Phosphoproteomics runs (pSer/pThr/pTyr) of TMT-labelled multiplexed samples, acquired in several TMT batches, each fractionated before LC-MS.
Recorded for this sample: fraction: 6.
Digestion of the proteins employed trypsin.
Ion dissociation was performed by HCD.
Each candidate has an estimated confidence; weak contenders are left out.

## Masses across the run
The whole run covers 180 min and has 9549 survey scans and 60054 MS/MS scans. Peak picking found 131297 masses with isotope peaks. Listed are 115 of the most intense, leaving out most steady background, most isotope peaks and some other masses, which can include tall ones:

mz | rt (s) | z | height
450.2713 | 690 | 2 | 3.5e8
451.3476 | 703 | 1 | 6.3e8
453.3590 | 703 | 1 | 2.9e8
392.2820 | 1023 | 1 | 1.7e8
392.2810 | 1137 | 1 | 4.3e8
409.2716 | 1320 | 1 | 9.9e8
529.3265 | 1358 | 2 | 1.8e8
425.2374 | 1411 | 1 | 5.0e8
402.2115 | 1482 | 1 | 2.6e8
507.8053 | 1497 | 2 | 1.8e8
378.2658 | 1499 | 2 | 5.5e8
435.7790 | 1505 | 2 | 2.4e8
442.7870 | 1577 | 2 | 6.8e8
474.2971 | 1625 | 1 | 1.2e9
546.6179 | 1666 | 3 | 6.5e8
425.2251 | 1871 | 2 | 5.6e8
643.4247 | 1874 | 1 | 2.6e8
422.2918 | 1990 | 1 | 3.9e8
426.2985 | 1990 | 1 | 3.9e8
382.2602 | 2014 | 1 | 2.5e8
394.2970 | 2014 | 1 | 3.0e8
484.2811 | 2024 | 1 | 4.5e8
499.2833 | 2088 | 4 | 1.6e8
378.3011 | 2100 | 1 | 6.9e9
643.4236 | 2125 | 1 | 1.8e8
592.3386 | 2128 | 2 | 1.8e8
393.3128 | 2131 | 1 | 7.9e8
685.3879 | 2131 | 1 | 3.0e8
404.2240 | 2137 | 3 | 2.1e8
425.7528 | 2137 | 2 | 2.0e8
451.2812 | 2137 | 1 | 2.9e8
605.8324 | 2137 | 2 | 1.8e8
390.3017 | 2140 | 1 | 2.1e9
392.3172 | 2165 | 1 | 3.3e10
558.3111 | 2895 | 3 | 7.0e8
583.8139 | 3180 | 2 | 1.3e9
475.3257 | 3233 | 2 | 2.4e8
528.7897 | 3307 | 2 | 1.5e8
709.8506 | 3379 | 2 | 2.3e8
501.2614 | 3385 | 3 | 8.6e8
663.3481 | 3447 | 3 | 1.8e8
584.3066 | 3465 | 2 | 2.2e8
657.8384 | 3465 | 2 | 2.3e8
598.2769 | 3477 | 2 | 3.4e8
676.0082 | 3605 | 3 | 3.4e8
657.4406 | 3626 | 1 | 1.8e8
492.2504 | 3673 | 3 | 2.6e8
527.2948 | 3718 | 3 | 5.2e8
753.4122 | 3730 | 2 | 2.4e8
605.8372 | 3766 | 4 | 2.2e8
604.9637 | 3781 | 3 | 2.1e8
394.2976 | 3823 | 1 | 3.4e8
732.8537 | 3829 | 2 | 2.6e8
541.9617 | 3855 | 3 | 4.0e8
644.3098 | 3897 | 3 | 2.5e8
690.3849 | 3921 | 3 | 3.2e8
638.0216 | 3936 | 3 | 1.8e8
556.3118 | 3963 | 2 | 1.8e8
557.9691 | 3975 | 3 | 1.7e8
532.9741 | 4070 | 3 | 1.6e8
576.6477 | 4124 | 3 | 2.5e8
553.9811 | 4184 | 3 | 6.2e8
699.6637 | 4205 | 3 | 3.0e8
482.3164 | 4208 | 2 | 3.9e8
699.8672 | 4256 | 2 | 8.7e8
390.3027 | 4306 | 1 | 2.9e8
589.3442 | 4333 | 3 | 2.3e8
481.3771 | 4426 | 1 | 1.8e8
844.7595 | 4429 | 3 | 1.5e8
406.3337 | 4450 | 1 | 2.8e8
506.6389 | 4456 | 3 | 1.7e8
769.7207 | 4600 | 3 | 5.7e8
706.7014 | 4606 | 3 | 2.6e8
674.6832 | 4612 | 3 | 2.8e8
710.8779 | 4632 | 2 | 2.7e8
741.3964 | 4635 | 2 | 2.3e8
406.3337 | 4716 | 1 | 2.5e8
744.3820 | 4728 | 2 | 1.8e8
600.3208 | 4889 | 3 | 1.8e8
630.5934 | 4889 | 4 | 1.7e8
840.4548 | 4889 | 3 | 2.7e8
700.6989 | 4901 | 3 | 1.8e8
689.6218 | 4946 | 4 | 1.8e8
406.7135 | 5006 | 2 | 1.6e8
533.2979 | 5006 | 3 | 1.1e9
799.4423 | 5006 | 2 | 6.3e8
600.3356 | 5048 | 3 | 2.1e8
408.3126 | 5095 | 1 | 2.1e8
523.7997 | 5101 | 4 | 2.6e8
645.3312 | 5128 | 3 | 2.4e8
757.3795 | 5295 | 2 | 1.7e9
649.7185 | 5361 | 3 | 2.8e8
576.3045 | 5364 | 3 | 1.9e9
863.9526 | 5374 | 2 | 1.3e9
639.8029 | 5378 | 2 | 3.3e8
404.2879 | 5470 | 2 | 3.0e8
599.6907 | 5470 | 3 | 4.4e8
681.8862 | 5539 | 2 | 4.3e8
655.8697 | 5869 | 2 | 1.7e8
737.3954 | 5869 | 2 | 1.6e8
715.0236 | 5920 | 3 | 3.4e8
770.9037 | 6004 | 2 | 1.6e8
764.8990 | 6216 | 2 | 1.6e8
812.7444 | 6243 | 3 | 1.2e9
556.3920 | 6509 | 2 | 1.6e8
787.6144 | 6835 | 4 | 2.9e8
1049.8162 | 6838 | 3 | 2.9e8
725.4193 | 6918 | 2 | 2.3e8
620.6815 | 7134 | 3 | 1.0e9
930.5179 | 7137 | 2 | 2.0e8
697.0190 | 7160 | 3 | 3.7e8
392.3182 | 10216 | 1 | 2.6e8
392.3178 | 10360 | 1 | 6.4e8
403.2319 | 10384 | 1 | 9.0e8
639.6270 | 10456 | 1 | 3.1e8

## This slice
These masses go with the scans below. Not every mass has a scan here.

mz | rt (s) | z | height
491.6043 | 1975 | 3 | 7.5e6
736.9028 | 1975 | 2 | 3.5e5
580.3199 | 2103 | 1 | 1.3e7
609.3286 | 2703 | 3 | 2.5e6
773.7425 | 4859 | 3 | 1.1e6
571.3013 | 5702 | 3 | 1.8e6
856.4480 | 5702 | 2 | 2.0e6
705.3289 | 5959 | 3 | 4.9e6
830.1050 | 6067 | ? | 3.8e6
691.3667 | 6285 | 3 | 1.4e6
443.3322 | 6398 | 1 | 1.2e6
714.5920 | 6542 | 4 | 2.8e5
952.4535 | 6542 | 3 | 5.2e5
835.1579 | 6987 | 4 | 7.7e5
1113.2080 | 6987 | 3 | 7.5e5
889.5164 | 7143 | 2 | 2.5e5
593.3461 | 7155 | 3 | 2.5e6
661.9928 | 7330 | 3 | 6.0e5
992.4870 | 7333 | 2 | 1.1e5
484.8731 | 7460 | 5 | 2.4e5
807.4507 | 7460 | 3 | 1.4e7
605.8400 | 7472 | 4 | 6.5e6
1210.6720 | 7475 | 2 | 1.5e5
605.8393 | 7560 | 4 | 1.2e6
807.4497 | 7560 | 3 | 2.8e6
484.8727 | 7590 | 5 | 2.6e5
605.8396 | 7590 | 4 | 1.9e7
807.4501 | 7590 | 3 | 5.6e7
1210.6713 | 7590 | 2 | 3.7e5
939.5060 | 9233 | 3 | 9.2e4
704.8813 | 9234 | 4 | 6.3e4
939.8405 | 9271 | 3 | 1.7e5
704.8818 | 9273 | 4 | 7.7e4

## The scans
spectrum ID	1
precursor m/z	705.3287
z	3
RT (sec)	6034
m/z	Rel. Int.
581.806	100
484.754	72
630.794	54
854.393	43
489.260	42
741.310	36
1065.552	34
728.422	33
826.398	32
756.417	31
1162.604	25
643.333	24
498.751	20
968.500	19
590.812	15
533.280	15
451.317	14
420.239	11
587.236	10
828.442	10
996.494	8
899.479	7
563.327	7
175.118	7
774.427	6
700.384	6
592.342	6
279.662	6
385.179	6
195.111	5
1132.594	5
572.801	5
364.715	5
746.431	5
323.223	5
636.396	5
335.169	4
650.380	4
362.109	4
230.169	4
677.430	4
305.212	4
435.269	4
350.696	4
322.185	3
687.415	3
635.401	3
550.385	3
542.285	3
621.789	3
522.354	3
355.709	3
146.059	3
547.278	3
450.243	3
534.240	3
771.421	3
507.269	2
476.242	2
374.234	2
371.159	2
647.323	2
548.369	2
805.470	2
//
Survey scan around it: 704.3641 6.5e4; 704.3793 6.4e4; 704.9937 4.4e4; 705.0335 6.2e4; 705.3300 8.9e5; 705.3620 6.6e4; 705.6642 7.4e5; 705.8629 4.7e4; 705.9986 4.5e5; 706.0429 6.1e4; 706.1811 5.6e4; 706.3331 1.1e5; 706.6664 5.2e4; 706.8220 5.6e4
Match: (tmtpro)-DS(ph)PGIPPS(ph)AGAHQLFR (99%)
Fragment ions:
| m/z | ion |
|---|---|
| 175.118 | y1 |
| 195.111 | int. PP |
| 305.212 | intact tag |
| 322.185 | y2 |
| 350.696 | y5^2+ |
| 362.109 | int. PPS(ph) |
| 420.239 | b1 |
| 435.269 | y3 |
| 450.243 | y8^2+ |
| 484.754 | y9-H3PO4^2+ |
| 489.260 | b2-H3PO4 |
| 533.280 | y10-H3PO4^2+ |
| 563.327 | y4 |
| 581.806 | y11-H3PO4^2+ |
| 587.236 | b2 |
| 621.789 | y11-H2O^2+ |
| 630.794 | y11^2+ |
| 643.333 | b4-H3PO4 |
| 700.384 | y5 |
| 741.310 | b4 |
| 756.417 | b5-H3PO4 |
| 771.421 | y6 |
| 826.398 | a5 |
| 828.442 | y7 |
| 854.393 | b5 |
| 899.479 | y8 |
| 968.500 | y9-H3PO4 |
| 1065.552 | y10-H3PO4 |
| 1162.604 | y11-H3PO4 |

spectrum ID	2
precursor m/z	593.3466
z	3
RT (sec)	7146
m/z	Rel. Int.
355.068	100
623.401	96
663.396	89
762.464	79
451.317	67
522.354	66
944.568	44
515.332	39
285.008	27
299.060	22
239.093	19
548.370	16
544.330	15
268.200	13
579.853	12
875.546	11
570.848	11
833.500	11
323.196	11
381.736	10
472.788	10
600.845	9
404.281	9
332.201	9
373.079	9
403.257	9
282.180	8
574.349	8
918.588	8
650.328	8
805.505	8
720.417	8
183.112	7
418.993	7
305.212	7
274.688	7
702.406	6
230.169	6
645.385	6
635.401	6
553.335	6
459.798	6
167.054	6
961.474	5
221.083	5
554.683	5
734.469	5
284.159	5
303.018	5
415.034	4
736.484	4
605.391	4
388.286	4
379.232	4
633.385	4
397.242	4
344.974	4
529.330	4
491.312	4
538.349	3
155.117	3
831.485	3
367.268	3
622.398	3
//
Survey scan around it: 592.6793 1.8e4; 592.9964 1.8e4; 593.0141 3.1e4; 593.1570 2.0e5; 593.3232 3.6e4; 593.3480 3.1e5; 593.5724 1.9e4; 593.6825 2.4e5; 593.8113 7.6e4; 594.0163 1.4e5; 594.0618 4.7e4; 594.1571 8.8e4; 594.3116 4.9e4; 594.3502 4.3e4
Match: (tmtpro)-VSTAVLS(ph)ITAK(tmtpro) (99%)
Fragment ions:
| m/z | ion |
|---|---|
| 305.212 | intact tag |
| 403.257 | y5-H3PO4^2+ |
| 404.281 | b1 |
| 451.317 | y1 |
| 459.798 | y6-H3PO4^2+ |
| 491.312 | b2 |
| 522.354 | y2 |
| 574.349 | b3-H2O |
| 605.391 | y3-H2O |
| 623.401 | y3 |
| 635.401 | a4 |
| 645.385 | b4-H2O |
| 663.396 | b4 |
| 734.469 | a5 |
| 736.484 | y4 |
| 762.464 | b5 |
| 805.505 | y5-H3PO4 |
| 875.546 | b6 |
| 918.588 | y6-H3PO4 |
| 944.568 | b7-H3PO4 |

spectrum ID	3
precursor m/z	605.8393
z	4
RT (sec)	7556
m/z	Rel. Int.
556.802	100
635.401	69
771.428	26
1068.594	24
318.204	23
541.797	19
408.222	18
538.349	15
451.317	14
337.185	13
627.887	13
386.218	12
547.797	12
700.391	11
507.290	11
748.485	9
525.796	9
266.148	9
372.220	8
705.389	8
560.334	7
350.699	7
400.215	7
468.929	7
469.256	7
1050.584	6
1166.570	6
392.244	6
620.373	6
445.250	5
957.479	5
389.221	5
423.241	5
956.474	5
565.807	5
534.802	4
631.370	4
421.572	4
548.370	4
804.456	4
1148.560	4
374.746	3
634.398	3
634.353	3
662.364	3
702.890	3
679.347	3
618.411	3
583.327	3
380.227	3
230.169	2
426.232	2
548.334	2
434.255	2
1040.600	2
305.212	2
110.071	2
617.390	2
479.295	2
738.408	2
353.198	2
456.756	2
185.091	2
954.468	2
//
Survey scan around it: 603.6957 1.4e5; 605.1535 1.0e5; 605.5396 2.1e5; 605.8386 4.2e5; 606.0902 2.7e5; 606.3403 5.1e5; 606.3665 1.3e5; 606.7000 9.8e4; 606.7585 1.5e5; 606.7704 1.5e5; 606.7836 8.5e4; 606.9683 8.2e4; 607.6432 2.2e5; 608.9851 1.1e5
Match: (tmtpro)-SPAAS(ph)APSLPPAAAVLPSK(tmtpro) (99%)
Fragment ions:
| m/z | ion |
|---|---|
| 185.091 | int. PS |
| 266.148 | int. PPA |
| 305.212 | intact tag |
| 318.204 | y3^2+ |
| 337.185 | int. PPAA |
| 374.746 | y4^2+ |
| 392.244 | b1 |
| 408.222 | int. PPAAA |
| 451.317 | y1 |
| 507.290 | int. PPAAAV |
| 538.349 | y2 |
| 560.334 | b3 |
| 617.390 | y3-H2O |
| 627.887 | y10^2+ |
| 631.370 | b4 |
| 635.401 | y3 |
| 700.391 | b5-H3PO4 |
| 748.485 | y4 |
| 771.428 | b6-H3PO4 |
| 1068.594 | b9-H3PO4 |
| 1148.560 | b9-H2O |
| 1166.570 | b9 |

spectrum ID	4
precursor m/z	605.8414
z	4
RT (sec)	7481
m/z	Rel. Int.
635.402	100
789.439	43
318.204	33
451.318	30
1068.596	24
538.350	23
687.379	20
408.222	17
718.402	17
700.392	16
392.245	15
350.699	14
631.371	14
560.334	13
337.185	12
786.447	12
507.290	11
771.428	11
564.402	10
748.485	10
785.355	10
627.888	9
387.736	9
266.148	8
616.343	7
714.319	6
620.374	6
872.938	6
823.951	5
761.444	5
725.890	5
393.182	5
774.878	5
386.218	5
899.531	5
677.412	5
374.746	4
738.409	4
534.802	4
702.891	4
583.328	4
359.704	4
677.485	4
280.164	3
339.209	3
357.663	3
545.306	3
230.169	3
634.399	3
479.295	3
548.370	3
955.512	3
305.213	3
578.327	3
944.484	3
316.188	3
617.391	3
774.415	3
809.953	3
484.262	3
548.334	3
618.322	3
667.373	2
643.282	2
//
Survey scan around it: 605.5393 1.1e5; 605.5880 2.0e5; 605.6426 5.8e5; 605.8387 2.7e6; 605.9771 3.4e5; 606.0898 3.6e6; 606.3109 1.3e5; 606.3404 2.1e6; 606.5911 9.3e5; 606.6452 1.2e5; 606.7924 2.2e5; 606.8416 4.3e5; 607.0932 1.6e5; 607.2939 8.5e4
Same precursor as scan 3. A modification may sit on another residue here, which would move the fragments between the two sites. The peaks in common include that scan's b4, y1, y2, y3, y3^2+, y4, y4^2+ and y10^2+.
Match: (tmtpro)-SPAASAPS(ph)LPPAAAVLPSK(tmtpro) (99%)
Fragment ions:
| m/z | ion |
|---|---|
| 266.148 | int. PPA |
| 305.213 | intact tag |
| 318.204 | y3^2+ |
| 337.185 | int. PPAA |
| 374.746 | y4^2+ |
| 392.245 | b1 |
| 408.222 | int. PPAAA |
| 451.318 | y1 |
| 507.290 | int. PPAAAV |
| 538.350 | y2 |
| 560.334 | b3 |
| 617.391 | y3-H2O |
| 627.888 | y10^2+ |
| 631.371 | b4 |
| 635.402 | y3 |
| 643.282 | int. PS(ph)LPPA |
| 700.392 | b5-H2O |
| 718.402 | b5 |
| 748.485 | y4 |
| 761.444 | a6 |
| 771.428 | b6-H2O |
| 789.439 | b6 |
| 955.512 | b8-H3PO4 |
| 1068.596 | b9-H3PO4 |

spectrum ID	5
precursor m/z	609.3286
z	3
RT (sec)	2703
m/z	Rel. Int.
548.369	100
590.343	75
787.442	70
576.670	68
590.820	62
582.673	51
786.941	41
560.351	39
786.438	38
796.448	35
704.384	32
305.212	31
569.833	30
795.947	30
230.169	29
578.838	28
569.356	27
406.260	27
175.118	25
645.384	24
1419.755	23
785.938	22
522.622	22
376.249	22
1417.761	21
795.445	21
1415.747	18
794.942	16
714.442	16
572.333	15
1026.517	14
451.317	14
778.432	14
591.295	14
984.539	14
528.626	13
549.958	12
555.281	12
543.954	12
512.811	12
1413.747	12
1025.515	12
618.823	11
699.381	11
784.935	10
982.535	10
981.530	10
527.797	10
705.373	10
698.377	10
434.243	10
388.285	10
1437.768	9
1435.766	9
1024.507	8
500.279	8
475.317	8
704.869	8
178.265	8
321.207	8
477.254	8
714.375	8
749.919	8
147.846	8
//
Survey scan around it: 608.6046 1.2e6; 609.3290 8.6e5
Match: (tmtpro)-AVDNPPRGS(ph)PK(tmtpro) (98%)
Fragment ions:
| m/z | ion |
|---|---|
| 305.212 | intact tag |
| 376.249 | b1 |
| 451.317 | y1 |
| 475.317 | b2 |
| 512.811 | y7-H3PO4^2+ |
| 527.797 | b7^2+ |
| 548.369 | y2 |
| 569.833 | y8-H3PO4^2+ |
| 572.333 | b3-H2O |
| 576.670 | prec-H3PO4^3+ |
| 590.343 | b3 |
| 590.820 | b9-H3PO4^2+ |
| 618.823 | y8^2+ |
| 704.384 | b4 |

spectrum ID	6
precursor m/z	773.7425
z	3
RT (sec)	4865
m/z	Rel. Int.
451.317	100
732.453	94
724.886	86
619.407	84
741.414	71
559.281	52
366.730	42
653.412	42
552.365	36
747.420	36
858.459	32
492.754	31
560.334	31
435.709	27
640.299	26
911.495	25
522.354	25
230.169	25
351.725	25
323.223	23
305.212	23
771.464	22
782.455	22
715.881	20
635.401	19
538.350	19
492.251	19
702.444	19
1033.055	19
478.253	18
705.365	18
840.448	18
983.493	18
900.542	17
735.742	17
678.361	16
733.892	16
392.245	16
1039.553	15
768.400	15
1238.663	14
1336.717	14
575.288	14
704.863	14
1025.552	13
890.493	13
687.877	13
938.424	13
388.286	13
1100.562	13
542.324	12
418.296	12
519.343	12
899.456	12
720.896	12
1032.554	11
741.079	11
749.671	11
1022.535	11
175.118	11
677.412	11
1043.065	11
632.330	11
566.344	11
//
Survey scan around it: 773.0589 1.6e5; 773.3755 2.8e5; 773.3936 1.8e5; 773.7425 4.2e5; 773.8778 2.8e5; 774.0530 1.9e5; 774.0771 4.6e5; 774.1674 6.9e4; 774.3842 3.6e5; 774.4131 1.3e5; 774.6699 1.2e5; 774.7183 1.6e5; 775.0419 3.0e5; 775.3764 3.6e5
Match: (tmtpro)-RS(ph)GGQLPSLQEETTK(tmtpro) (80%)
Fragment ions:
| m/z | ion |
|---|---|
| 305.212 | intact tag |
| 435.709 | b5^2+ |
| 451.317 | y1 |
| 492.251 | b6^2+ |
| 552.365 | y2 |
| 575.288 | b8-H2O^2+ |
| 635.401 | y3-H2O |
| 653.412 | y3 |
| 704.863 | b10^2+ |
| 705.365 | b10^2+ 13C |
| 741.079 | prec-H3PO4^3+ |
| 782.455 | y4 |
| 911.495 | y5 |
| 983.493 | b6 |
| 1022.535 | y6-NH3 |
| 1039.553 | y6 |
| 1336.717 | y9 |

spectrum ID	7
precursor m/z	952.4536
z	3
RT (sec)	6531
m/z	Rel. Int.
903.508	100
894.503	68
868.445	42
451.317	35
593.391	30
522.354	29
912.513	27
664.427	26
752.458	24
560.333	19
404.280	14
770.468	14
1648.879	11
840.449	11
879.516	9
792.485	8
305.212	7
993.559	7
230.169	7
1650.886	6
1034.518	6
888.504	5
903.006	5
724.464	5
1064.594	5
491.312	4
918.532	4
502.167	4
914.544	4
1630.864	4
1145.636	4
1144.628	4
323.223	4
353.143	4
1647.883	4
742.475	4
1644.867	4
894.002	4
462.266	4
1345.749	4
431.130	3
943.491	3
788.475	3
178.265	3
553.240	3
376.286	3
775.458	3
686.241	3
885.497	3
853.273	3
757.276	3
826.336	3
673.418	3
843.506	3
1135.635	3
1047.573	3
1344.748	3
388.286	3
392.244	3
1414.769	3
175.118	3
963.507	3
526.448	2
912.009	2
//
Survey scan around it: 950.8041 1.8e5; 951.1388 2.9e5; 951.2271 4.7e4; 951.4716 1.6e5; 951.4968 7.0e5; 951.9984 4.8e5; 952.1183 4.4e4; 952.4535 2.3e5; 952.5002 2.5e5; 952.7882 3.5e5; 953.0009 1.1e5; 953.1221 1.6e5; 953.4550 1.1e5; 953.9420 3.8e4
Match: (tmtpro)-VSS(ph)PLPS(ph)PSAMSDAANSQAAAK(tmtpro) (85%) / (tmtpro)-VSS(ph)PLPSPSAMS(ph)DAANSQAAAK(tmtpro) (5%) / (tmtpro)-VSS(ph)PLPSPS(ph)AMSDAANSQAAAK(tmtpro) (5%)
These differ only in where the modification sits.
Fragment ions for the first candidate:
| m/z | ion |
|---|---|
| 305.212 | intact tag |
| 376.286 | a1 |
| 404.280 | b1 |
| 451.317 | y1 |
| 491.312 | b2 |
| 522.354 | y2 |
| 560.333 | b3-H3PO4 |
| 593.391 | y3 |
| 664.427 | y4 |
| 770.468 | b5-H3PO4 |
| 775.458 | y5-NH3 |
| 792.485 | y5 |
| 840.449 | a5 |
| 868.445 | b5 |
| 879.516 | y6 |
| 993.559 | y7 |
| 1034.518 | b7-H3PO4 |
| 1047.573 | y8-NH3 |
| 1064.594 | y8 |
| 1135.635 | y9 |

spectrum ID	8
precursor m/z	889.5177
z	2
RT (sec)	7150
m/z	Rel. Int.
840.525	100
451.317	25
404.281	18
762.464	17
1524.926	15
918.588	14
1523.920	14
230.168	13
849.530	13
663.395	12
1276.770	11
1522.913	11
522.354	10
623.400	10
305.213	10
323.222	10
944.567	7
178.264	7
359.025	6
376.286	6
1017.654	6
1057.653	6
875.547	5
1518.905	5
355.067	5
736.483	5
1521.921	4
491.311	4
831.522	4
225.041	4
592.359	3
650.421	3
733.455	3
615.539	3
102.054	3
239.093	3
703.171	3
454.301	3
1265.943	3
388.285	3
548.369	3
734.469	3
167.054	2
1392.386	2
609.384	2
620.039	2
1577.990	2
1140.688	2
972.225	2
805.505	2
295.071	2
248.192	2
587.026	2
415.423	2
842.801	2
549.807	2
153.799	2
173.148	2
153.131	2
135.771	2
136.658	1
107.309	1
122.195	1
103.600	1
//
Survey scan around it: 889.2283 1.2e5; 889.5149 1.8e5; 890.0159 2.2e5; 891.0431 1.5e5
The same neutral mass as scan 2, in a different charge state and at about the same time. The peaks in common include scan 2's b2, b4, b5, b6, y1, y2, y3 and y4.
Match: (tmtpro)-VSTAVLS(ph)ITAK(tmtpro) (99%)
Fragment ions:
| m/z | ion |
|---|---|
| 305.213 | intact tag |
| 376.286 | a1 |
| 404.281 | b1 |
| 451.317 | y1 |
| 491.311 | b2 |
| 522.354 | y2 |
| 549.807 | y7-NH3^2+ |
| 592.359 | b3 |
| 623.400 | y3 |
| 663.395 | b4 |
| 734.469 | a5 |
| 736.483 | y4 |
| 762.464 | b5 |
| 805.505 | y5-H3PO4 |
| 840.525 | prec-H3PO4^2+ |
| 875.547 | b6 |
| 918.588 | y6-H3PO4 |
| 944.567 | b7-H3PO4 |
| 1017.654 | y7-H3PO4 |
| 1057.653 | b8-H3PO4 |
| 1276.770 | y10-H3PO4 |

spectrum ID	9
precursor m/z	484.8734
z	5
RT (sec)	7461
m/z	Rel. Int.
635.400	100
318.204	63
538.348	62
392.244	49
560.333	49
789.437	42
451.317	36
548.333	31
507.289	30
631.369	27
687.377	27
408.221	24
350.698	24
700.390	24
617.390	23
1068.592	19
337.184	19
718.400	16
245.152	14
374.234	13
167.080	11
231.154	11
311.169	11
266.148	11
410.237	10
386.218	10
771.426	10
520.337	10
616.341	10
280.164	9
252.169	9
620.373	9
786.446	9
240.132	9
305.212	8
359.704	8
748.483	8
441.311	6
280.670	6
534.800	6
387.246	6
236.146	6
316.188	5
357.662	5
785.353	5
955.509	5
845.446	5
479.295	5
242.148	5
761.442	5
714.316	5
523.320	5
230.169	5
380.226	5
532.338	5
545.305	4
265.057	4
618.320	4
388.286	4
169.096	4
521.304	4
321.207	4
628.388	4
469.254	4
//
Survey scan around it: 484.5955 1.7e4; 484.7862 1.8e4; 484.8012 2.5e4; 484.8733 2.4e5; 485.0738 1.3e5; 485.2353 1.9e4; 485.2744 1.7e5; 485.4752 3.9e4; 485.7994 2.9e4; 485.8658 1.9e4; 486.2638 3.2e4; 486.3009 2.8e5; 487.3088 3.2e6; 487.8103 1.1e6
The same neutral mass as scan 3, in a different charge state, but 2 min earlier. A modification may sit on another residue here, which would move the fragments between the two sites. Shared peaks include scan 3's b1, b3, b4, y1, y2, y3, y3^2+ and y4.
Match: (tmtpro)-SPAASAPS(ph)LPPAAAVLPSK(tmtpro) (98%)
Fragment ions:
| m/z | ion |
|---|---|
| 169.096 | int. PA |
| 240.132 | int. PAA |
| 242.148 | int. AAV |
| 265.057 | int. PS(ph) |
| 266.148 | int. PPA |
| 305.212 | intact tag |
| 311.169 | int. PAAA |
| 318.204 | y3^2+ |
| 337.184 | int. PPAA |
| 392.244 | b1 |
| 408.221 | int. PPAAA |
| 410.237 | int. PAAAV |
| 451.317 | y1 |
| 507.289 | int. PPAAAV |
| 520.337 | y2-H2O |
| 523.320 | int. PAAAVL |
| 532.338 | a3 |
| 538.348 | y2 |
| 560.333 | b3 |
| 617.390 | y3-H2O |
| 631.369 | b4 |
| 635.400 | y3 |
| 700.390 | b5-H2O |
| 718.400 | b5 |
| 748.483 | y4 |
| 761.442 | a6 |
| 771.426 | b6-H2O |
| 789.437 | b6 |
| 955.509 | b8-H3PO4 |
| 1068.592 | b9-H3PO4 |

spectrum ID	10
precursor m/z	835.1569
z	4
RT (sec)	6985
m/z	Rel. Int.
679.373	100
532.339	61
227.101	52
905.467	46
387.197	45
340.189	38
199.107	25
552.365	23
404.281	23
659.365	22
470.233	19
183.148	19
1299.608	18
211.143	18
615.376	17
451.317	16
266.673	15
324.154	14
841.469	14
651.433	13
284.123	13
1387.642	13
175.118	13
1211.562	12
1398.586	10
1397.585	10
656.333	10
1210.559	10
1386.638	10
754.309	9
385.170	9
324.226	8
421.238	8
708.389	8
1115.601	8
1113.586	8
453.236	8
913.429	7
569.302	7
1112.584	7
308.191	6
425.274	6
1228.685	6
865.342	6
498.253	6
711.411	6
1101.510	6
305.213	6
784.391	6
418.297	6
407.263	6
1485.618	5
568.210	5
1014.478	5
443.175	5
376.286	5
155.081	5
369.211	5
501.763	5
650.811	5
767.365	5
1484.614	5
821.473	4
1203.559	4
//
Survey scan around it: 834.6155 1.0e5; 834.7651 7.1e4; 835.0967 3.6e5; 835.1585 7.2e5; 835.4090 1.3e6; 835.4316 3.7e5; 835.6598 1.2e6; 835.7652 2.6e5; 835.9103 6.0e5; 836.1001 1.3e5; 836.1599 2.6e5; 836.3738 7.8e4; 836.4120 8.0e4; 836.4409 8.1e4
Match: (tmtpro)-VQM(ox)PEPLLTGPEIQSPTSTEQSVT(ph)PDR (99%)
Fragment ions:
| m/z | ion |
|---|---|
| 155.081 | int. GP |
| 175.118 | y1 |
| 183.148 | int. PL-CO |
| 199.107 | int. PT |
| 211.143 | int. PL |
| 227.101 | int. PE |
| 284.123 | int. GPE |
| 305.213 | intact tag |
| 324.154 | int. PEP |
| 324.226 | int. PLL |
| 369.211 | int. LTGP |
| 376.286 | a1 |
| 385.170 | int. TGPE |
| 387.197 | y3 |
| 404.281 | b1 |
| 425.274 | int. PLLT |
| 470.233 | y4-H3PO4 |
| 532.339 | b2 |
| 568.210 | y4 |
| 569.302 | y5-H3PO4 |
| 615.376 | b3-CH4SO |
| 656.333 | y6-H3PO4 |
| 679.373 | b3 |
| 754.309 | y6 |
| 784.391 | y7-H3PO4 |
| 841.469 | b5-CH4SO |
| 865.342 | y7-NH3 |
| 905.467 | b5 |
| 913.429 | y8-H3PO4 |
| 1014.478 | y9-H3PO4 |
| 1101.510 | y10-H3PO4 |
| 1115.601 | b7 |
| 1228.685 | b8 |
| 1299.608 | y12-H3PO4 |
| 1386.638 | y13-H3PO4 |
| 1387.642 | y13-H3PO4 13C |
| 1397.585 | y12 |
| 1398.586 | y12 13C |
| 1484.614 | y13 |
| 1485.618 | y13 13C |

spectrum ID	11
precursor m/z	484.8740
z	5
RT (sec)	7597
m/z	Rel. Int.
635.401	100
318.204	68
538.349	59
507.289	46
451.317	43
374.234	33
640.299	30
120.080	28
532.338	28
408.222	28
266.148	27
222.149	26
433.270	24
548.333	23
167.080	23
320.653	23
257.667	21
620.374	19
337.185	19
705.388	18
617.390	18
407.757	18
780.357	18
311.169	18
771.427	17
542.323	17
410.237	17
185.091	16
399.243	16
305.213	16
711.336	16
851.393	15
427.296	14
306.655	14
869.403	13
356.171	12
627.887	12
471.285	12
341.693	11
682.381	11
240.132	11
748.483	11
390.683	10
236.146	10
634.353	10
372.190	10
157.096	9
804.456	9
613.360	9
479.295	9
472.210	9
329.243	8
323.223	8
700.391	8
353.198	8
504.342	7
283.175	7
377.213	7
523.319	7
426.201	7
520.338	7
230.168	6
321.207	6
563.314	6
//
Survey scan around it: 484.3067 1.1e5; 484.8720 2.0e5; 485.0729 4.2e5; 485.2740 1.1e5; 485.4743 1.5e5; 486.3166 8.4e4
The same neutral mass as scan 4, in a different charge state, but 2 min later. A modification may sit on another residue here, which would move the fragments between the two sites. Shared peaks include scan 4's y1, y2, y3, y3^2+, y4 and y10^2+.
Match: (tmtpro)-S(ph)PAASAPSLPPAAAVLPSK(tmtpro) (99%)
Fragment ions:
| m/z | ion |
|---|---|
| 157.096 | int. PS-CO |
| 167.080 | int. PS-H2O |
| 185.091 | int. PS |
| 240.132 | int. PAA |
| 266.148 | int. PPA |
| 305.213 | intact tag |
| 311.169 | int. PAAA |
| 318.204 | y3^2+ |
| 337.185 | int. PPAA |
| 408.222 | int. PPAAA |
| 410.237 | int. PAAAV |
| 451.317 | y1 |
| 471.285 | b2-H3PO4 |
| 472.210 | b1 |
| 507.289 | int. PPAAAV |
| 520.338 | y2-H2O |
| 523.319 | int. PAAAVL |
| 538.349 | y2 |
| 542.323 | b3-H3PO4 |
| 563.314 | int. PSLPPA |
| 613.360 | b4-H3PO4 |
| 617.390 | y3-H2O |
| 627.887 | y10^2+ |
| 635.401 | y3 |
| 640.299 | b3 |
| 700.391 | b5-H3PO4 |
| 711.336 | b4 |
| 748.483 | y4 |
| 771.427 | b6-H3PO4 |
| 780.357 | b5-H2O |
| 851.393 | b6-H2O |
| 869.403 | b6 |

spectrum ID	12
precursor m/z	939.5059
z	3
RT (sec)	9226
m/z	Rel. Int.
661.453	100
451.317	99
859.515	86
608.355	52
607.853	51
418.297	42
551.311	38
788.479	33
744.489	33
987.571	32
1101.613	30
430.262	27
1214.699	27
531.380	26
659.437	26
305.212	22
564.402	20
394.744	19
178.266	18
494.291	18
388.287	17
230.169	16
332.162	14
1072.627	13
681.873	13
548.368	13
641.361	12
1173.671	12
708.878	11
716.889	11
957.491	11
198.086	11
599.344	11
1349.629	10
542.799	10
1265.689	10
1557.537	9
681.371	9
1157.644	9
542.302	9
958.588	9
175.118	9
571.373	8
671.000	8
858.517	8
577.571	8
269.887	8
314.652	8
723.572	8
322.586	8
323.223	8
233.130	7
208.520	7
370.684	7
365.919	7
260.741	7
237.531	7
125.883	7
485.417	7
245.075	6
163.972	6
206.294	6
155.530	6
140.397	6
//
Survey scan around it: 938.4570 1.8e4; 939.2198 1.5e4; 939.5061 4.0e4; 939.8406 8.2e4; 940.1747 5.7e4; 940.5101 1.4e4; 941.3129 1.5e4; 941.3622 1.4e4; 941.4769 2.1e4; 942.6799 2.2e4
Match: (tmtpro)-ILQEAQNLM(ox)ALTNVDT(ph)PLK(tmtpro) (99%)
Fragment ions:
| m/z | ion |
|---|---|
| 305.212 | intact tag |
| 332.162 | int. LM(ox)A |
| 418.297 | b1 |
| 430.262 | y5-H3PO4^2+ |
| 451.317 | y1 |
| 531.380 | b2 |
| 564.402 | y2 |
| 659.437 | b3 |
| 661.453 | y3 |
| 744.489 | y4-H3PO4 |
| 788.479 | b4 |
| 859.515 | b5 |
| 957.491 | y5 |
| 958.588 | y6-H3PO4 |
| 987.571 | b6 |
| 1072.627 | y7-H3PO4 |
| 1101.613 | b7 |
| 1173.671 | y8-H3PO4 |
| 1214.699 | b8 |

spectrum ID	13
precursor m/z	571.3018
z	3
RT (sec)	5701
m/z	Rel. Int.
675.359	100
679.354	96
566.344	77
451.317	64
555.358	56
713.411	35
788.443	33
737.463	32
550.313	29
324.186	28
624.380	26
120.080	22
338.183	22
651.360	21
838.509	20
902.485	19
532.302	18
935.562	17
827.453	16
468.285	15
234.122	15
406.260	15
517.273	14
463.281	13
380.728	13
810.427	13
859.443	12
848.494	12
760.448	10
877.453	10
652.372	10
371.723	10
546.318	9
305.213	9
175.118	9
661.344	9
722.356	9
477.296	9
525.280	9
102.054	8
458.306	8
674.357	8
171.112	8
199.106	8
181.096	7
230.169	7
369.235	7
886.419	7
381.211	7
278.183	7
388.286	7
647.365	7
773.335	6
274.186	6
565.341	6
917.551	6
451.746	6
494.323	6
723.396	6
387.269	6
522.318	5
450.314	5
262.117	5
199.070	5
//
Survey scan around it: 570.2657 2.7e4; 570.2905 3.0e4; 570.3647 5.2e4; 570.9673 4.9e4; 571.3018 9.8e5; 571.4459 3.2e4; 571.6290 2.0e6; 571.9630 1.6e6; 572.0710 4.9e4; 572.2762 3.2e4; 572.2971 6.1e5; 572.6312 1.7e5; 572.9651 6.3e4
Match: (tmtpro)-TGSEPTLS(ph)PALVR (99%)
Fragment ions:
| m/z | ion |
|---|---|
| 102.054 | immonium E |
| 175.118 | y1 |
| 274.186 | y2 |
| 278.183 | y5^2+ |
| 305.213 | intact tag |
| 369.235 | y7-H3PO4^2+ |
| 387.269 | y3 |
| 406.260 | b1 |
| 458.306 | y4 |
| 463.281 | b2 |
| 468.285 | y9-H3PO4^2+ |
| 517.273 | y9^2+ |
| 522.318 | a3 |
| 532.302 | b3-H2O |
| 550.313 | b3 |
| 555.358 | y5 |
| 624.380 | y6-H3PO4 |
| 651.360 | a4 |
| 661.344 | b4-H2O |
| 679.354 | b4 |
| 722.356 | y6 |
| 737.463 | y7-H3PO4 |
| 838.509 | y8-H3PO4 |
| 859.443 | b6-H2O |
| 877.453 | b6 |
| 935.562 | y9-H3PO4 |

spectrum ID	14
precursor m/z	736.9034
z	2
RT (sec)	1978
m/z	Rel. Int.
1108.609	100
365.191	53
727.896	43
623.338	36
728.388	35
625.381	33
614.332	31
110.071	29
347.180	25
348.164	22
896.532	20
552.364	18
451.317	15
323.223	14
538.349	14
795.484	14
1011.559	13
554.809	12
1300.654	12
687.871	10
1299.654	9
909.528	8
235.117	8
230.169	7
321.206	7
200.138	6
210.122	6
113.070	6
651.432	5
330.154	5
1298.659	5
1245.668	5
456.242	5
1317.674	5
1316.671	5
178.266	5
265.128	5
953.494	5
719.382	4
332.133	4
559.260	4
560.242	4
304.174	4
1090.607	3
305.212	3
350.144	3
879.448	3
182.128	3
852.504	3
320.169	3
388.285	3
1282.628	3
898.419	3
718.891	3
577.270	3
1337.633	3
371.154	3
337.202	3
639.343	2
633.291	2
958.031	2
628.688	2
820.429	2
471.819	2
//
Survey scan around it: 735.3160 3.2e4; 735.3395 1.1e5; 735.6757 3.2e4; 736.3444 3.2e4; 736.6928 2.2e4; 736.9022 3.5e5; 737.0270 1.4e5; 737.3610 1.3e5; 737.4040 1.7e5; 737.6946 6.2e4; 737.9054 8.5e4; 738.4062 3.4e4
Match: QVHPDTGISSK(tmtpro) (99%)
Fragment ions:
| m/z | ion |
|---|---|
| 110.071 | immonium H |
| 200.138 | a2 |
| 210.122 | b2-H2O |
| 235.117 | int. HP |
| 305.212 | intact tag |
| 347.180 | b3-H2O |
| 348.164 | b3-NH3 |
| 350.144 | int. HPD |
| 365.191 | b3 |
| 371.154 | int. PDTG |
| 451.317 | y1 |
| 538.349 | y2 |
| 554.809 | y8^2+ |
| 559.260 | b5-H2O |
| 560.242 | b5-NH3 |
| 577.270 | b5 |
| 614.332 | y9-H2O^2+ |
| 623.338 | y9^2+ |
| 625.381 | y3 |
| 727.896 | prec-H2O^2+ |
| 728.388 | prec-NH3^2+ |
| 795.484 | y5 |
| 896.532 | y6 |
| 1011.559 | y7 |
| 1090.607 | y8-H2O |
| 1108.609 | y8 |
| 1245.668 | y9 |

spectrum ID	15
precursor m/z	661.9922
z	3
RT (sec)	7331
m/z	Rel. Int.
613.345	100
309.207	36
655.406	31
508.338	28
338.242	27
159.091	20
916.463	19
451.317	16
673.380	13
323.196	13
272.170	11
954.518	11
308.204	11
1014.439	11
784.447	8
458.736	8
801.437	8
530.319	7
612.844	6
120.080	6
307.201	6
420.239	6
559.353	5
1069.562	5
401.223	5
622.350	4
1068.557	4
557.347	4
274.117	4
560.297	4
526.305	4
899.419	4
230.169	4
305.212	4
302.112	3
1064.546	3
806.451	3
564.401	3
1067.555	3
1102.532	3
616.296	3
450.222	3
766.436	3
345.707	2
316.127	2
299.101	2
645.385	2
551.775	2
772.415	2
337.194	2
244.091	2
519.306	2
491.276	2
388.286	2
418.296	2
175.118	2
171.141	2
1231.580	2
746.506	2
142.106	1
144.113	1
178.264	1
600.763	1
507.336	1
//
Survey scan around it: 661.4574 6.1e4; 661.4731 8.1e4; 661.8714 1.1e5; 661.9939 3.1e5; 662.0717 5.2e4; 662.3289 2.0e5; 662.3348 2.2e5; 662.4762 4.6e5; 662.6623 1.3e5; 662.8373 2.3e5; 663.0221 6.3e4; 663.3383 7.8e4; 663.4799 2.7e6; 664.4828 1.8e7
Match: (tmtpro)-DAS(ph)LQDWEFGK(tmtpro) (98%)
Fragment ions:
| m/z | ion |
|---|---|
| 120.080 | immonium F |
| 159.091 | immonium W |
| 305.212 | intact tag |
| 420.239 | b1 |
| 451.317 | y1 |
| 491.276 | b2 |
| 508.338 | y2 |
| 560.297 | b3-H3PO4 |
| 655.406 | y3 |
| 673.380 | b4-H3PO4 |
| 766.436 | y4-H2O |
| 784.447 | y4 |
| 801.437 | b5-H3PO4 |
| 899.419 | b5 |
| 916.463 | b6-H3PO4 |
| 1014.439 | b6 |
| 1102.532 | b7-H3PO4 |
| 1231.580 | b8-H3PO4 |

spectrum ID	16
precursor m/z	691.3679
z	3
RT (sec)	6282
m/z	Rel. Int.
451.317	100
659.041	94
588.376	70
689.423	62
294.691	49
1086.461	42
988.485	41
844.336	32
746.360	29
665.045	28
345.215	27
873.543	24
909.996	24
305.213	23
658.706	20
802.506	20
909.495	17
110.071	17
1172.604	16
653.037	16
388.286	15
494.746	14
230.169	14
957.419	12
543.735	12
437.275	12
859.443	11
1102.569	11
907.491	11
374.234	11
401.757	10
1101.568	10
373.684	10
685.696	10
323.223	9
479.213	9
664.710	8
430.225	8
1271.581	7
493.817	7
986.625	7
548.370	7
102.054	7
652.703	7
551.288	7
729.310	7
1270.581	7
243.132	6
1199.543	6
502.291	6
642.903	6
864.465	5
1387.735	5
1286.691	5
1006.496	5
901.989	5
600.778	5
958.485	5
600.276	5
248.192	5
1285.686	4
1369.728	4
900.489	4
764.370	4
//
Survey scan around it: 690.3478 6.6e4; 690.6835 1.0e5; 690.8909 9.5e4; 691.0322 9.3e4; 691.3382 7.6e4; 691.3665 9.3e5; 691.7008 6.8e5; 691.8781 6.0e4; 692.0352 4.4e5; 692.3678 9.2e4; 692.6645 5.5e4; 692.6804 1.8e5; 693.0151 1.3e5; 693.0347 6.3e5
Match: (tmtpro)-S(ph)QEDLEIALTHK(tmtpro) (99%)
Fragment ions:
| m/z | ion |
|---|---|
| 102.054 | immonium E |
| 110.071 | immonium H |
| 243.132 | int. LE |
| 294.691 | y2^2+ |
| 305.213 | intact tag |
| 345.215 | y3^2+ |
| 401.757 | y4^2+ |
| 437.275 | y5^2+ |
| 451.317 | y1 |
| 493.817 | y6^2+ |
| 502.291 | b2-H3PO4 |
| 588.376 | y2 |
| 658.706 | prec-H3PO4^3+ |
| 685.696 | prec-NH3^3+ |
| 689.423 | y3 |
| 729.310 | b3 |
| 746.360 | b4-H3PO4 |
| 802.506 | y4 |
| 844.336 | b4 |
| 859.443 | b5-H3PO4 |
| 873.543 | y5 |
| 957.419 | b5 |
| 986.625 | y6 |
| 988.485 | b6-H3PO4 |
| 1086.461 | b6 |
| 1101.568 | b7-H3PO4 |
| 1102.569 | b7-H3PO4 13C |
| 1172.604 | b8-H3PO4 |
| 1199.543 | b7 |
| 1270.581 | b8 |
| 1271.581 | b8 13C |
| 1285.686 | b9-H3PO4 |
| 1286.691 | b9-H3PO4 13C |

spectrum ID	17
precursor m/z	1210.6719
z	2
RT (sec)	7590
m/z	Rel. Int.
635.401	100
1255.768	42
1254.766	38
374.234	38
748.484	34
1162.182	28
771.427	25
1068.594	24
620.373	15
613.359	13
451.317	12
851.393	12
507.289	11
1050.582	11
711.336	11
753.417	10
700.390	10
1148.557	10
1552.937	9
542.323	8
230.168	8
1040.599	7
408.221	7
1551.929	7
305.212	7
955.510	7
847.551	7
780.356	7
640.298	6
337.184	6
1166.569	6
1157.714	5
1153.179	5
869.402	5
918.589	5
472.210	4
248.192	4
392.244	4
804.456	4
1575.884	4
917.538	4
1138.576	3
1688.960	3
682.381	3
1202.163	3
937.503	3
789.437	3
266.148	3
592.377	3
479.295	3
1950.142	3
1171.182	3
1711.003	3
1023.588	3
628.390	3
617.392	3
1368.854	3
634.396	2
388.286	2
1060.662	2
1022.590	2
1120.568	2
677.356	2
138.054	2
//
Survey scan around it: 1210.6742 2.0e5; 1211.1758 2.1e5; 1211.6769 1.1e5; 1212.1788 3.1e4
The same neutral mass as scan 3, at another charge. A modification may sit on another residue here, which would move the fragments between the two sites. Recurring here: that scan's b9, y1, y3 and y4.
Match: (tmtpro)-S(ph)PAASAPSLPPAAAVLPSK(tmtpro) (99%)
Fragment ions:
| m/z | ion |
|---|---|
| 266.148 | int. PPA |
| 305.212 | intact tag |
| 337.184 | int. PPAA |
| 408.221 | int. PPAAA |
| 451.317 | y1 |
| 472.210 | b1 |
| 507.289 | int. PPAAAV |
| 542.323 | b3-H3PO4 |
| 613.359 | b4-H3PO4 |
| 617.392 | y3-H2O |
| 635.401 | y3 |
| 640.298 | b3 |
| 700.390 | b5-H3PO4 |
| 711.336 | b4 |
| 748.484 | y4 |
| 771.427 | b6-H3PO4 |
| 780.356 | b5-H2O |
| 847.551 | y5 |
| 851.393 | b6-H2O |
| 869.402 | b6 |
| 917.538 | y17-H2O^2+ |
| 918.589 | y6 |
| 955.510 | b8-H3PO4 |
| 1060.662 | y8 |
| 1068.594 | b9-H3PO4 |
| 1138.576 | a9 |
| 1148.557 | b9-H2O |
| 1157.714 | y9 |
| 1166.569 | b9 |
| 1202.163 | prec-NH3^2+ |
| 1254.766 | y10 |
| 1255.768 | y10 13C |
| 1551.929 | y13 |
| 1552.937 | y13 13C |

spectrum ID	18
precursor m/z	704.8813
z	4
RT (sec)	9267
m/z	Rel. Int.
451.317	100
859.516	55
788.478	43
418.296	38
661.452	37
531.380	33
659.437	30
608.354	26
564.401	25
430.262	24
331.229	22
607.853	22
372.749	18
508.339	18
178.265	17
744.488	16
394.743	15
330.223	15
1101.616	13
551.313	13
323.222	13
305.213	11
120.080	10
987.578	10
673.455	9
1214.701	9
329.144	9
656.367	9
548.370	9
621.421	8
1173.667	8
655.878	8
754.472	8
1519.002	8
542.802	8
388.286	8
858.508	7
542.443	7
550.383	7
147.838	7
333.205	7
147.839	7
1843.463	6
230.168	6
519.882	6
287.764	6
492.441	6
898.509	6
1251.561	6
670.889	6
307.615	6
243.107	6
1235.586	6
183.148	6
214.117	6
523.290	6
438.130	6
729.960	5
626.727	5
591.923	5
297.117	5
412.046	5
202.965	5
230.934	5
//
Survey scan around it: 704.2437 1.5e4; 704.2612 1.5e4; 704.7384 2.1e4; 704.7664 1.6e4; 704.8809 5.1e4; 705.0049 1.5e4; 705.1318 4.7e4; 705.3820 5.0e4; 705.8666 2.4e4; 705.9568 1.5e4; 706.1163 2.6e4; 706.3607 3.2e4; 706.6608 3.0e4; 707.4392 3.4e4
Same neutral mass as scan 12, at another charge. Recurring here: scan 12's b4, b5, b6, b7, b8, y1, y2 and y3.
Match: (tmtpro)-ILQEAQNLM(ox)ALTNVDT(ph)PLK(tmtpro) (99%)
Fragment ions:
| m/z | ion |
|---|---|
| 214.117 | int. NV |
| 243.107 | int. QN |
| 305.213 | intact tag |
| 329.144 | int. QEA |
| 331.229 | y3^2+ |
| 372.749 | y4-H3PO4^2+ |
| 418.296 | b1 |
| 430.262 | y5-H3PO4^2+ |
| 451.317 | y1 |
| 531.380 | b2 |
| 564.401 | y2 |
| 659.437 | b3 |
| 661.452 | y3 |
| 744.488 | y4-H3PO4 |
| 788.478 | b4 |
| 859.516 | b5 |
| 987.578 | b6 |
| 1101.616 | b7 |
| 1173.667 | y8-H3PO4 |
| 1214.701 | b8 |

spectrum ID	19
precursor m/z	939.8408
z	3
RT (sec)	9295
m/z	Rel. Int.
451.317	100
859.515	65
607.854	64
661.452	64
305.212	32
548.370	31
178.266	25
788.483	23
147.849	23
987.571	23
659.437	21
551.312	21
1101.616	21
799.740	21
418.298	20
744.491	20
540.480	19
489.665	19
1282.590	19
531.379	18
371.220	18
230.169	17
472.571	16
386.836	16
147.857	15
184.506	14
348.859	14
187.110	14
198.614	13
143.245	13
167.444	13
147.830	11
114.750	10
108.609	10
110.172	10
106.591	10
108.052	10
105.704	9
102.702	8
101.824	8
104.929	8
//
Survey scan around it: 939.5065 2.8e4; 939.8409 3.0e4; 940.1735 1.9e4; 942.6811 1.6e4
Match: (tmtpro)-ILQEAQNLM(ox)ALTNVDT(ph)PLK(tmtpro) via the M+1 peak (95%)
Fragment ions:
| m/z | ion |
|---|---|
| 305.212 | intact tag |
| 418.298 | b1 |
| 451.317 | y1 |
| 531.379 | b2 |
| 659.437 | b3 |
| 661.452 | y3 |
| 744.491 | y4-H3PO4 |
| 788.483 | b4 |
| 859.515 | b5 |
| 987.571 | b6 |
| 1101.616 | b7 |

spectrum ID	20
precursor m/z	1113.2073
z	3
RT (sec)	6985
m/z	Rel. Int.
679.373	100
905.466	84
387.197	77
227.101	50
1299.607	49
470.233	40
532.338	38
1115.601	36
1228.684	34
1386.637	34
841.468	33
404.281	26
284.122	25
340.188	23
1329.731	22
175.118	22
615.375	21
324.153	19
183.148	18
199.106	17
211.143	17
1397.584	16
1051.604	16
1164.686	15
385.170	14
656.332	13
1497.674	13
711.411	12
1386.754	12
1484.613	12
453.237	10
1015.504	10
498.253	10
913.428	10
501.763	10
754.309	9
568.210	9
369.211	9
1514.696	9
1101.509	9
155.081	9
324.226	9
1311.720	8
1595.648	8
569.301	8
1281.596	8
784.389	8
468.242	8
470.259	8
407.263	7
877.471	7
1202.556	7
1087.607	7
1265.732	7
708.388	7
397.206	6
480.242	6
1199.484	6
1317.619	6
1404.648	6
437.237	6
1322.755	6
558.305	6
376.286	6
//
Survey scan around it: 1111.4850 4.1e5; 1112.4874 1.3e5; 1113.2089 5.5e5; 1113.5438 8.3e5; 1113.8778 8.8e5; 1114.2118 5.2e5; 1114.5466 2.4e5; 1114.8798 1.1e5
Same neutral mass as scan 10, in a different charge state and at about the same time. Shared peaks include scan 10's b7, b8, y1, y3, y4, y6, y12 and y13.
Match: (tmtpro)-VQM(ox)PEPLLTGPEIQSPTSTEQSVT(ph)PDR (99%)
Fragment ions:
| m/z | ion |
|---|---|
| 155.081 | int. GP |
| 175.118 | y1 |
| 183.148 | int. PL-CO |
| 199.106 | int. PT |
| 211.143 | int. PL |
| 227.101 | int. PE |
| 284.122 | int. GPE |
| 324.153 | int. PEP |
| 324.226 | int. PLL |
| 369.211 | int. LTGP |
| 376.286 | a1 |
| 385.170 | int. TGPE |
| 387.197 | y3 |
| 397.206 | int. GPEI |
| 404.281 | b1 |
| 437.237 | int. PEPL |
| 468.242 | int. PEIQ |
| 470.233 | y4-H3PO4 |
| 532.338 | b2 |
| 568.210 | y4 |
| 569.301 | y5-H3PO4 |
| 615.375 | b3-CH4SO |
| 656.332 | y6-H3PO4 |
| 679.373 | b3 |
| 754.309 | y6 |
| 784.389 | y7-H3PO4 |
| 841.468 | b5-CH4SO |
| 877.471 | a5 |
| 905.466 | b5 |
| 913.428 | y8-H3PO4 |
| 1051.604 | b7-CH4SO |
| 1087.607 | a7 |
| 1101.509 | y10-H3PO4 |
| 1115.601 | b7 |
| 1164.686 | b8-CH4SO |
| 1199.484 | y10 |
| 1202.556 | y11-H3PO4 |
| 1228.684 | b8 |
| 1265.732 | b9-CH4SO |
| 1281.596 | y23^2+ |
| 1299.607 | y12-H3PO4 |
| 1311.720 | b9-H2O |
| 1322.755 | b10-CH4SO |
| 1329.731 | b9 |
| 1386.637 | y13-H3PO4 |
| 1386.754 | b10 |
| 1397.584 | y12 |
| 1484.613 | y13 |
| 1514.696 | y14-H3PO4 |
| 1595.648 | y14-NH3 |

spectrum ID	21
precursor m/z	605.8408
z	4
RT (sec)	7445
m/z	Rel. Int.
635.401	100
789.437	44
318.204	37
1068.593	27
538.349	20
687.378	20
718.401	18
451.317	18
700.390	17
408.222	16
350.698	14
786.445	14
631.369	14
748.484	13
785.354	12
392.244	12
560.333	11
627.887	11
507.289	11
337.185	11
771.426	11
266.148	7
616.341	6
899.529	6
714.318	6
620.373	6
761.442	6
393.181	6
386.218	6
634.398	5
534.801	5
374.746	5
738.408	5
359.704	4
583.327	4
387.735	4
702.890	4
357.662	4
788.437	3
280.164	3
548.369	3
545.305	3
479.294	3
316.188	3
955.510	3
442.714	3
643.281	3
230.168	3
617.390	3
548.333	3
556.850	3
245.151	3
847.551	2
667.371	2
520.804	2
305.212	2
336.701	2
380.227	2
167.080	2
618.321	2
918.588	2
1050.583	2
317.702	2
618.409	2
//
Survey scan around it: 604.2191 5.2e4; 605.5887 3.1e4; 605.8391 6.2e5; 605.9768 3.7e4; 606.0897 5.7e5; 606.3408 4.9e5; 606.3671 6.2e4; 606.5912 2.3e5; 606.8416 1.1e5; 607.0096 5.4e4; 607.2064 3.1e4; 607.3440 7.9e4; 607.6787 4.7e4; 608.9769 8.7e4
The same neutral mass as scan 11, at another charge, but 3 min earlier. A modification may sit on another residue here, which would move the fragments between the two sites. Recurring here: scan 11's y1, y2, y3, y3^2+, y4 and y10^2+.
Match: (tmtpro)-SPAASAPS(ph)LPPAAAVLPSK(tmtpro) (99%)
Fragment ions:
| m/z | ion |
|---|---|
| 266.148 | int. PPA |
| 305.212 | intact tag |
| 318.204 | y3^2+ |
| 337.185 | int. PPAA |
| 374.746 | y4^2+ |
| 392.244 | b1 |
| 408.222 | int. PPAAA |
| 451.317 | y1 |
| 507.289 | int. PPAAAV |
| 538.349 | y2 |
| 560.333 | b3 |
| 617.390 | y3-H2O |
| 627.887 | y10^2+ |
| 631.369 | b4 |
| 635.401 | y3 |
| 643.281 | int. PS(ph)LPPA |
| 700.390 | b5-H2O |
| 718.401 | b5 |
| 748.484 | y4 |
| 761.442 | a6 |
| 771.426 | b6-H2O |
| 789.437 | b6 |
| 847.551 | y5 |
| 918.588 | y6 |
| 955.510 | b8-H3PO4 |
| 1068.593 | b9-H3PO4 |

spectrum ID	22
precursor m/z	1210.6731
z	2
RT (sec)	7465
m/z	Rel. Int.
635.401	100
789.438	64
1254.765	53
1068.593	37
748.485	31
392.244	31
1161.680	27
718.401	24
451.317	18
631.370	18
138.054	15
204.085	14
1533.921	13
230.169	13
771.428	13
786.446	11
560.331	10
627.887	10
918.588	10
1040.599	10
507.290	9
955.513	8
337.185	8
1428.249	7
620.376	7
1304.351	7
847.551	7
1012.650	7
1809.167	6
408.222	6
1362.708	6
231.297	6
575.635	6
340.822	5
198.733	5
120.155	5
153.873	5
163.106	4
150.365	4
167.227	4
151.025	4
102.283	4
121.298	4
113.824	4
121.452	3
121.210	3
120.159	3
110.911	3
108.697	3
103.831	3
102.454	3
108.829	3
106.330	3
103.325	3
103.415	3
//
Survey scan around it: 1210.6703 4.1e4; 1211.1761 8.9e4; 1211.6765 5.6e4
The same neutral mass as scan 9, in a different charge state and at about the same time. Shared peaks include that scan's b1, b3, b4, b5, b6, y1, y3 and y4.
Match: (tmtpro)-SPAASAPS(ph)LPPAAAVLPSK(tmtpro) (99%)
Fragment ions:
| m/z | ion |
|---|---|
| 337.185 | int. PPAA |
| 392.244 | b1 |
| 408.222 | int. PPAAA |
| 451.317 | y1 |
| 507.290 | int. PPAAAV |
| 560.331 | b3 |
| 627.887 | y10^2+ |
| 631.370 | b4 |
| 635.401 | y3 |
| 718.401 | b5 |
| 748.485 | y4 |
| 771.428 | b6-H2O |
| 789.438 | b6 |
| 847.551 | y5 |
| 918.588 | y6 |
| 955.513 | b8-H3PO4 |
| 1068.593 | b9-H3PO4 |
| 1161.680 | prec-H3PO4^2+ |
| 1254.765 | y10 |
| 1533.921 | y13-H3PO4 |

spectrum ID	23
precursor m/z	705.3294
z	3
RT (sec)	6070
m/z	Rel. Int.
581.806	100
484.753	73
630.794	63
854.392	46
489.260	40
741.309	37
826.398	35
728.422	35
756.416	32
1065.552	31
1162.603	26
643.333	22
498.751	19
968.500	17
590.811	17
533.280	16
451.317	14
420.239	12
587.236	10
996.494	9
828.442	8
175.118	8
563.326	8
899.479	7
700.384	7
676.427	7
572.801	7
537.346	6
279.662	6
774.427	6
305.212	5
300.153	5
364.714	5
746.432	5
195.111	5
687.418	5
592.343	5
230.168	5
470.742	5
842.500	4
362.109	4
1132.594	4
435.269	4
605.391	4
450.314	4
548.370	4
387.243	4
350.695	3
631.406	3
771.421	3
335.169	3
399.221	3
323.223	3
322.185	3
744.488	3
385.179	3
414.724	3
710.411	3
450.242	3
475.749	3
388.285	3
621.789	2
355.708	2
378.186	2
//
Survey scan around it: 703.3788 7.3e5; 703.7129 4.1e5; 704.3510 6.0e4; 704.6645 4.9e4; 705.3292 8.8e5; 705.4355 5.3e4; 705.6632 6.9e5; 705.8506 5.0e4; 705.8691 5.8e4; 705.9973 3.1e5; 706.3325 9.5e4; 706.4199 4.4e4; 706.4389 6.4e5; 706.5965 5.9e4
Same precursor as scan 1. Shared peaks include scan 1's y4, y5, y5^2+, y6, y7, y8, y8^2+ and y11^2+.
Match: (tmtpro)-DS(ph)PGIPPS(ph)AGAHQLFR (99%)
Fragment ions:
| m/z | ion |
|---|---|
| 175.118 | y1 |
| 195.111 | int. PP |
| 305.212 | intact tag |
| 322.185 | y2 |
| 350.695 | y5^2+ |
| 362.109 | int. PPS(ph) |
| 414.724 | y7^2+ |
| 420.239 | b1 |
| 435.269 | y3 |
| 450.242 | y8^2+ |
| 484.753 | y9-H3PO4^2+ |
| 489.260 | b2-H3PO4 |
| 533.280 | y10-H3PO4^2+ |
| 563.326 | y4 |
| 581.806 | y11-H3PO4^2+ |
| 587.236 | b2 |
| 621.789 | y11-H2O^2+ |
| 630.794 | y11^2+ |
| 643.333 | b4-H3PO4 |
| 700.384 | y5 |
| 741.309 | b4 |
| 756.416 | b5-H3PO4 |
| 771.421 | y6 |
| 826.398 | a5 |
| 828.442 | y7 |
| 854.392 | b5 |
| 899.479 | y8 |
| 968.500 | y9-H3PO4 |
| 1065.552 | y10-H3PO4 |
| 1162.603 | y11-H3PO4 |

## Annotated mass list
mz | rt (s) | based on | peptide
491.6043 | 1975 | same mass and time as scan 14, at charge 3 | QVHPDTGISSK(tmtpro)
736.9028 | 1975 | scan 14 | QVHPDTGISSK(tmtpro)
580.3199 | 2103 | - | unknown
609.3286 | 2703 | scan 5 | (tmtpro)-AVDNPPRGS(ph)PK(tmtpro)
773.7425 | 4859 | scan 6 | (tmtpro)-RS(ph)GGQLPSLQEETTK(tmtpro) (uncertain)
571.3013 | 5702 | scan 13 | (tmtpro)-TGSEPTLS(ph)PALVR
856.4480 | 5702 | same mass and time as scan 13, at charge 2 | (tmtpro)-TGSEPTLS(ph)PALVR
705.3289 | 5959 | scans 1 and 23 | (tmtpro)-DS(ph)PGIPPS(ph)AGAHQLFR
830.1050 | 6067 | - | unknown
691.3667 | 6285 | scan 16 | (tmtpro)-S(ph)QEDLEIALTHK(tmtpro)
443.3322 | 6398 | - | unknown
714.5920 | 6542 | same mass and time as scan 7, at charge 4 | (tmtpro)-VSS(ph)PLPS(ph)PSAMSDAANSQAAAK(tmtpro) (site uncertain)
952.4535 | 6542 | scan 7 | (tmtpro)-VSS(ph)PLPS(ph)PSAMSDAANSQAAAK(tmtpro) (site uncertain)
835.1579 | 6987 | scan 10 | (tmtpro)-VQM(ox)PEPLLTGPEIQSPTSTEQSVT(ph)PDR
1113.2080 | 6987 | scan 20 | (tmtpro)-VQM(ox)PEPLLTGPEIQSPTSTEQSVT(ph)PDR
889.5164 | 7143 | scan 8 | (tmtpro)-VSTAVLS(ph)ITAK(tmtpro)
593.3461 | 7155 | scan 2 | (tmtpro)-VSTAVLS(ph)ITAK(tmtpro)
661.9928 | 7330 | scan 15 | (tmtpro)-DAS(ph)LQDWEFGK(tmtpro)
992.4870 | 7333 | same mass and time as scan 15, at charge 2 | (tmtpro)-DAS(ph)LQDWEFGK(tmtpro)
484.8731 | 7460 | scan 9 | (tmtpro)-SPAASAPS(ph)LPPAAAVLPSK(tmtpro)
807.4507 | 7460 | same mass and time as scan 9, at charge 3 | (tmtpro)-SPAASAPS(ph)LPPAAAVLPSK(tmtpro)
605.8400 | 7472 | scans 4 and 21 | (tmtpro)-SPAASAPS(ph)LPPAAAVLPSK(tmtpro)
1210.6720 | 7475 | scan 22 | (tmtpro)-SPAASAPS(ph)LPPAAAVLPSK(tmtpro)
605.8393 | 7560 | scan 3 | (tmtpro)-SPAAS(ph)APSLPPAAAVLPSK(tmtpro)
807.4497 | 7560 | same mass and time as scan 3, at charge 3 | (tmtpro)-SPAAS(ph)APSLPPAAAVLPSK(tmtpro)
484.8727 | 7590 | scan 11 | (tmtpro)-S(ph)PAASAPSLPPAAAVLPSK(tmtpro)
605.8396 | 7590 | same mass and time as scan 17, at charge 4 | (tmtpro)-S(ph)PAASAPSLPPAAAVLPSK(tmtpro)
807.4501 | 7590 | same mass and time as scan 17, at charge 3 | (tmtpro)-S(ph)PAASAPSLPPAAAVLPSK(tmtpro)
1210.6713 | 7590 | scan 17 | (tmtpro)-S(ph)PAASAPSLPPAAAVLPSK(tmtpro)
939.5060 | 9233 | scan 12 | (tmtpro)-ILQEAQNLM(ox)ALTNVDT(ph)PLK(tmtpro)
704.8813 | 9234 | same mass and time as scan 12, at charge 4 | (tmtpro)-ILQEAQNLM(ox)ALTNVDT(ph)PLK(tmtpro)
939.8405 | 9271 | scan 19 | (tmtpro)-ILQEAQNLM(ox)ALTNVDT(ph)PLK(tmtpro) via the M+1 peak
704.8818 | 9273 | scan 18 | (tmtpro)-ILQEAQNLM(ox)ALTNVDT(ph)PLK(tmtpro)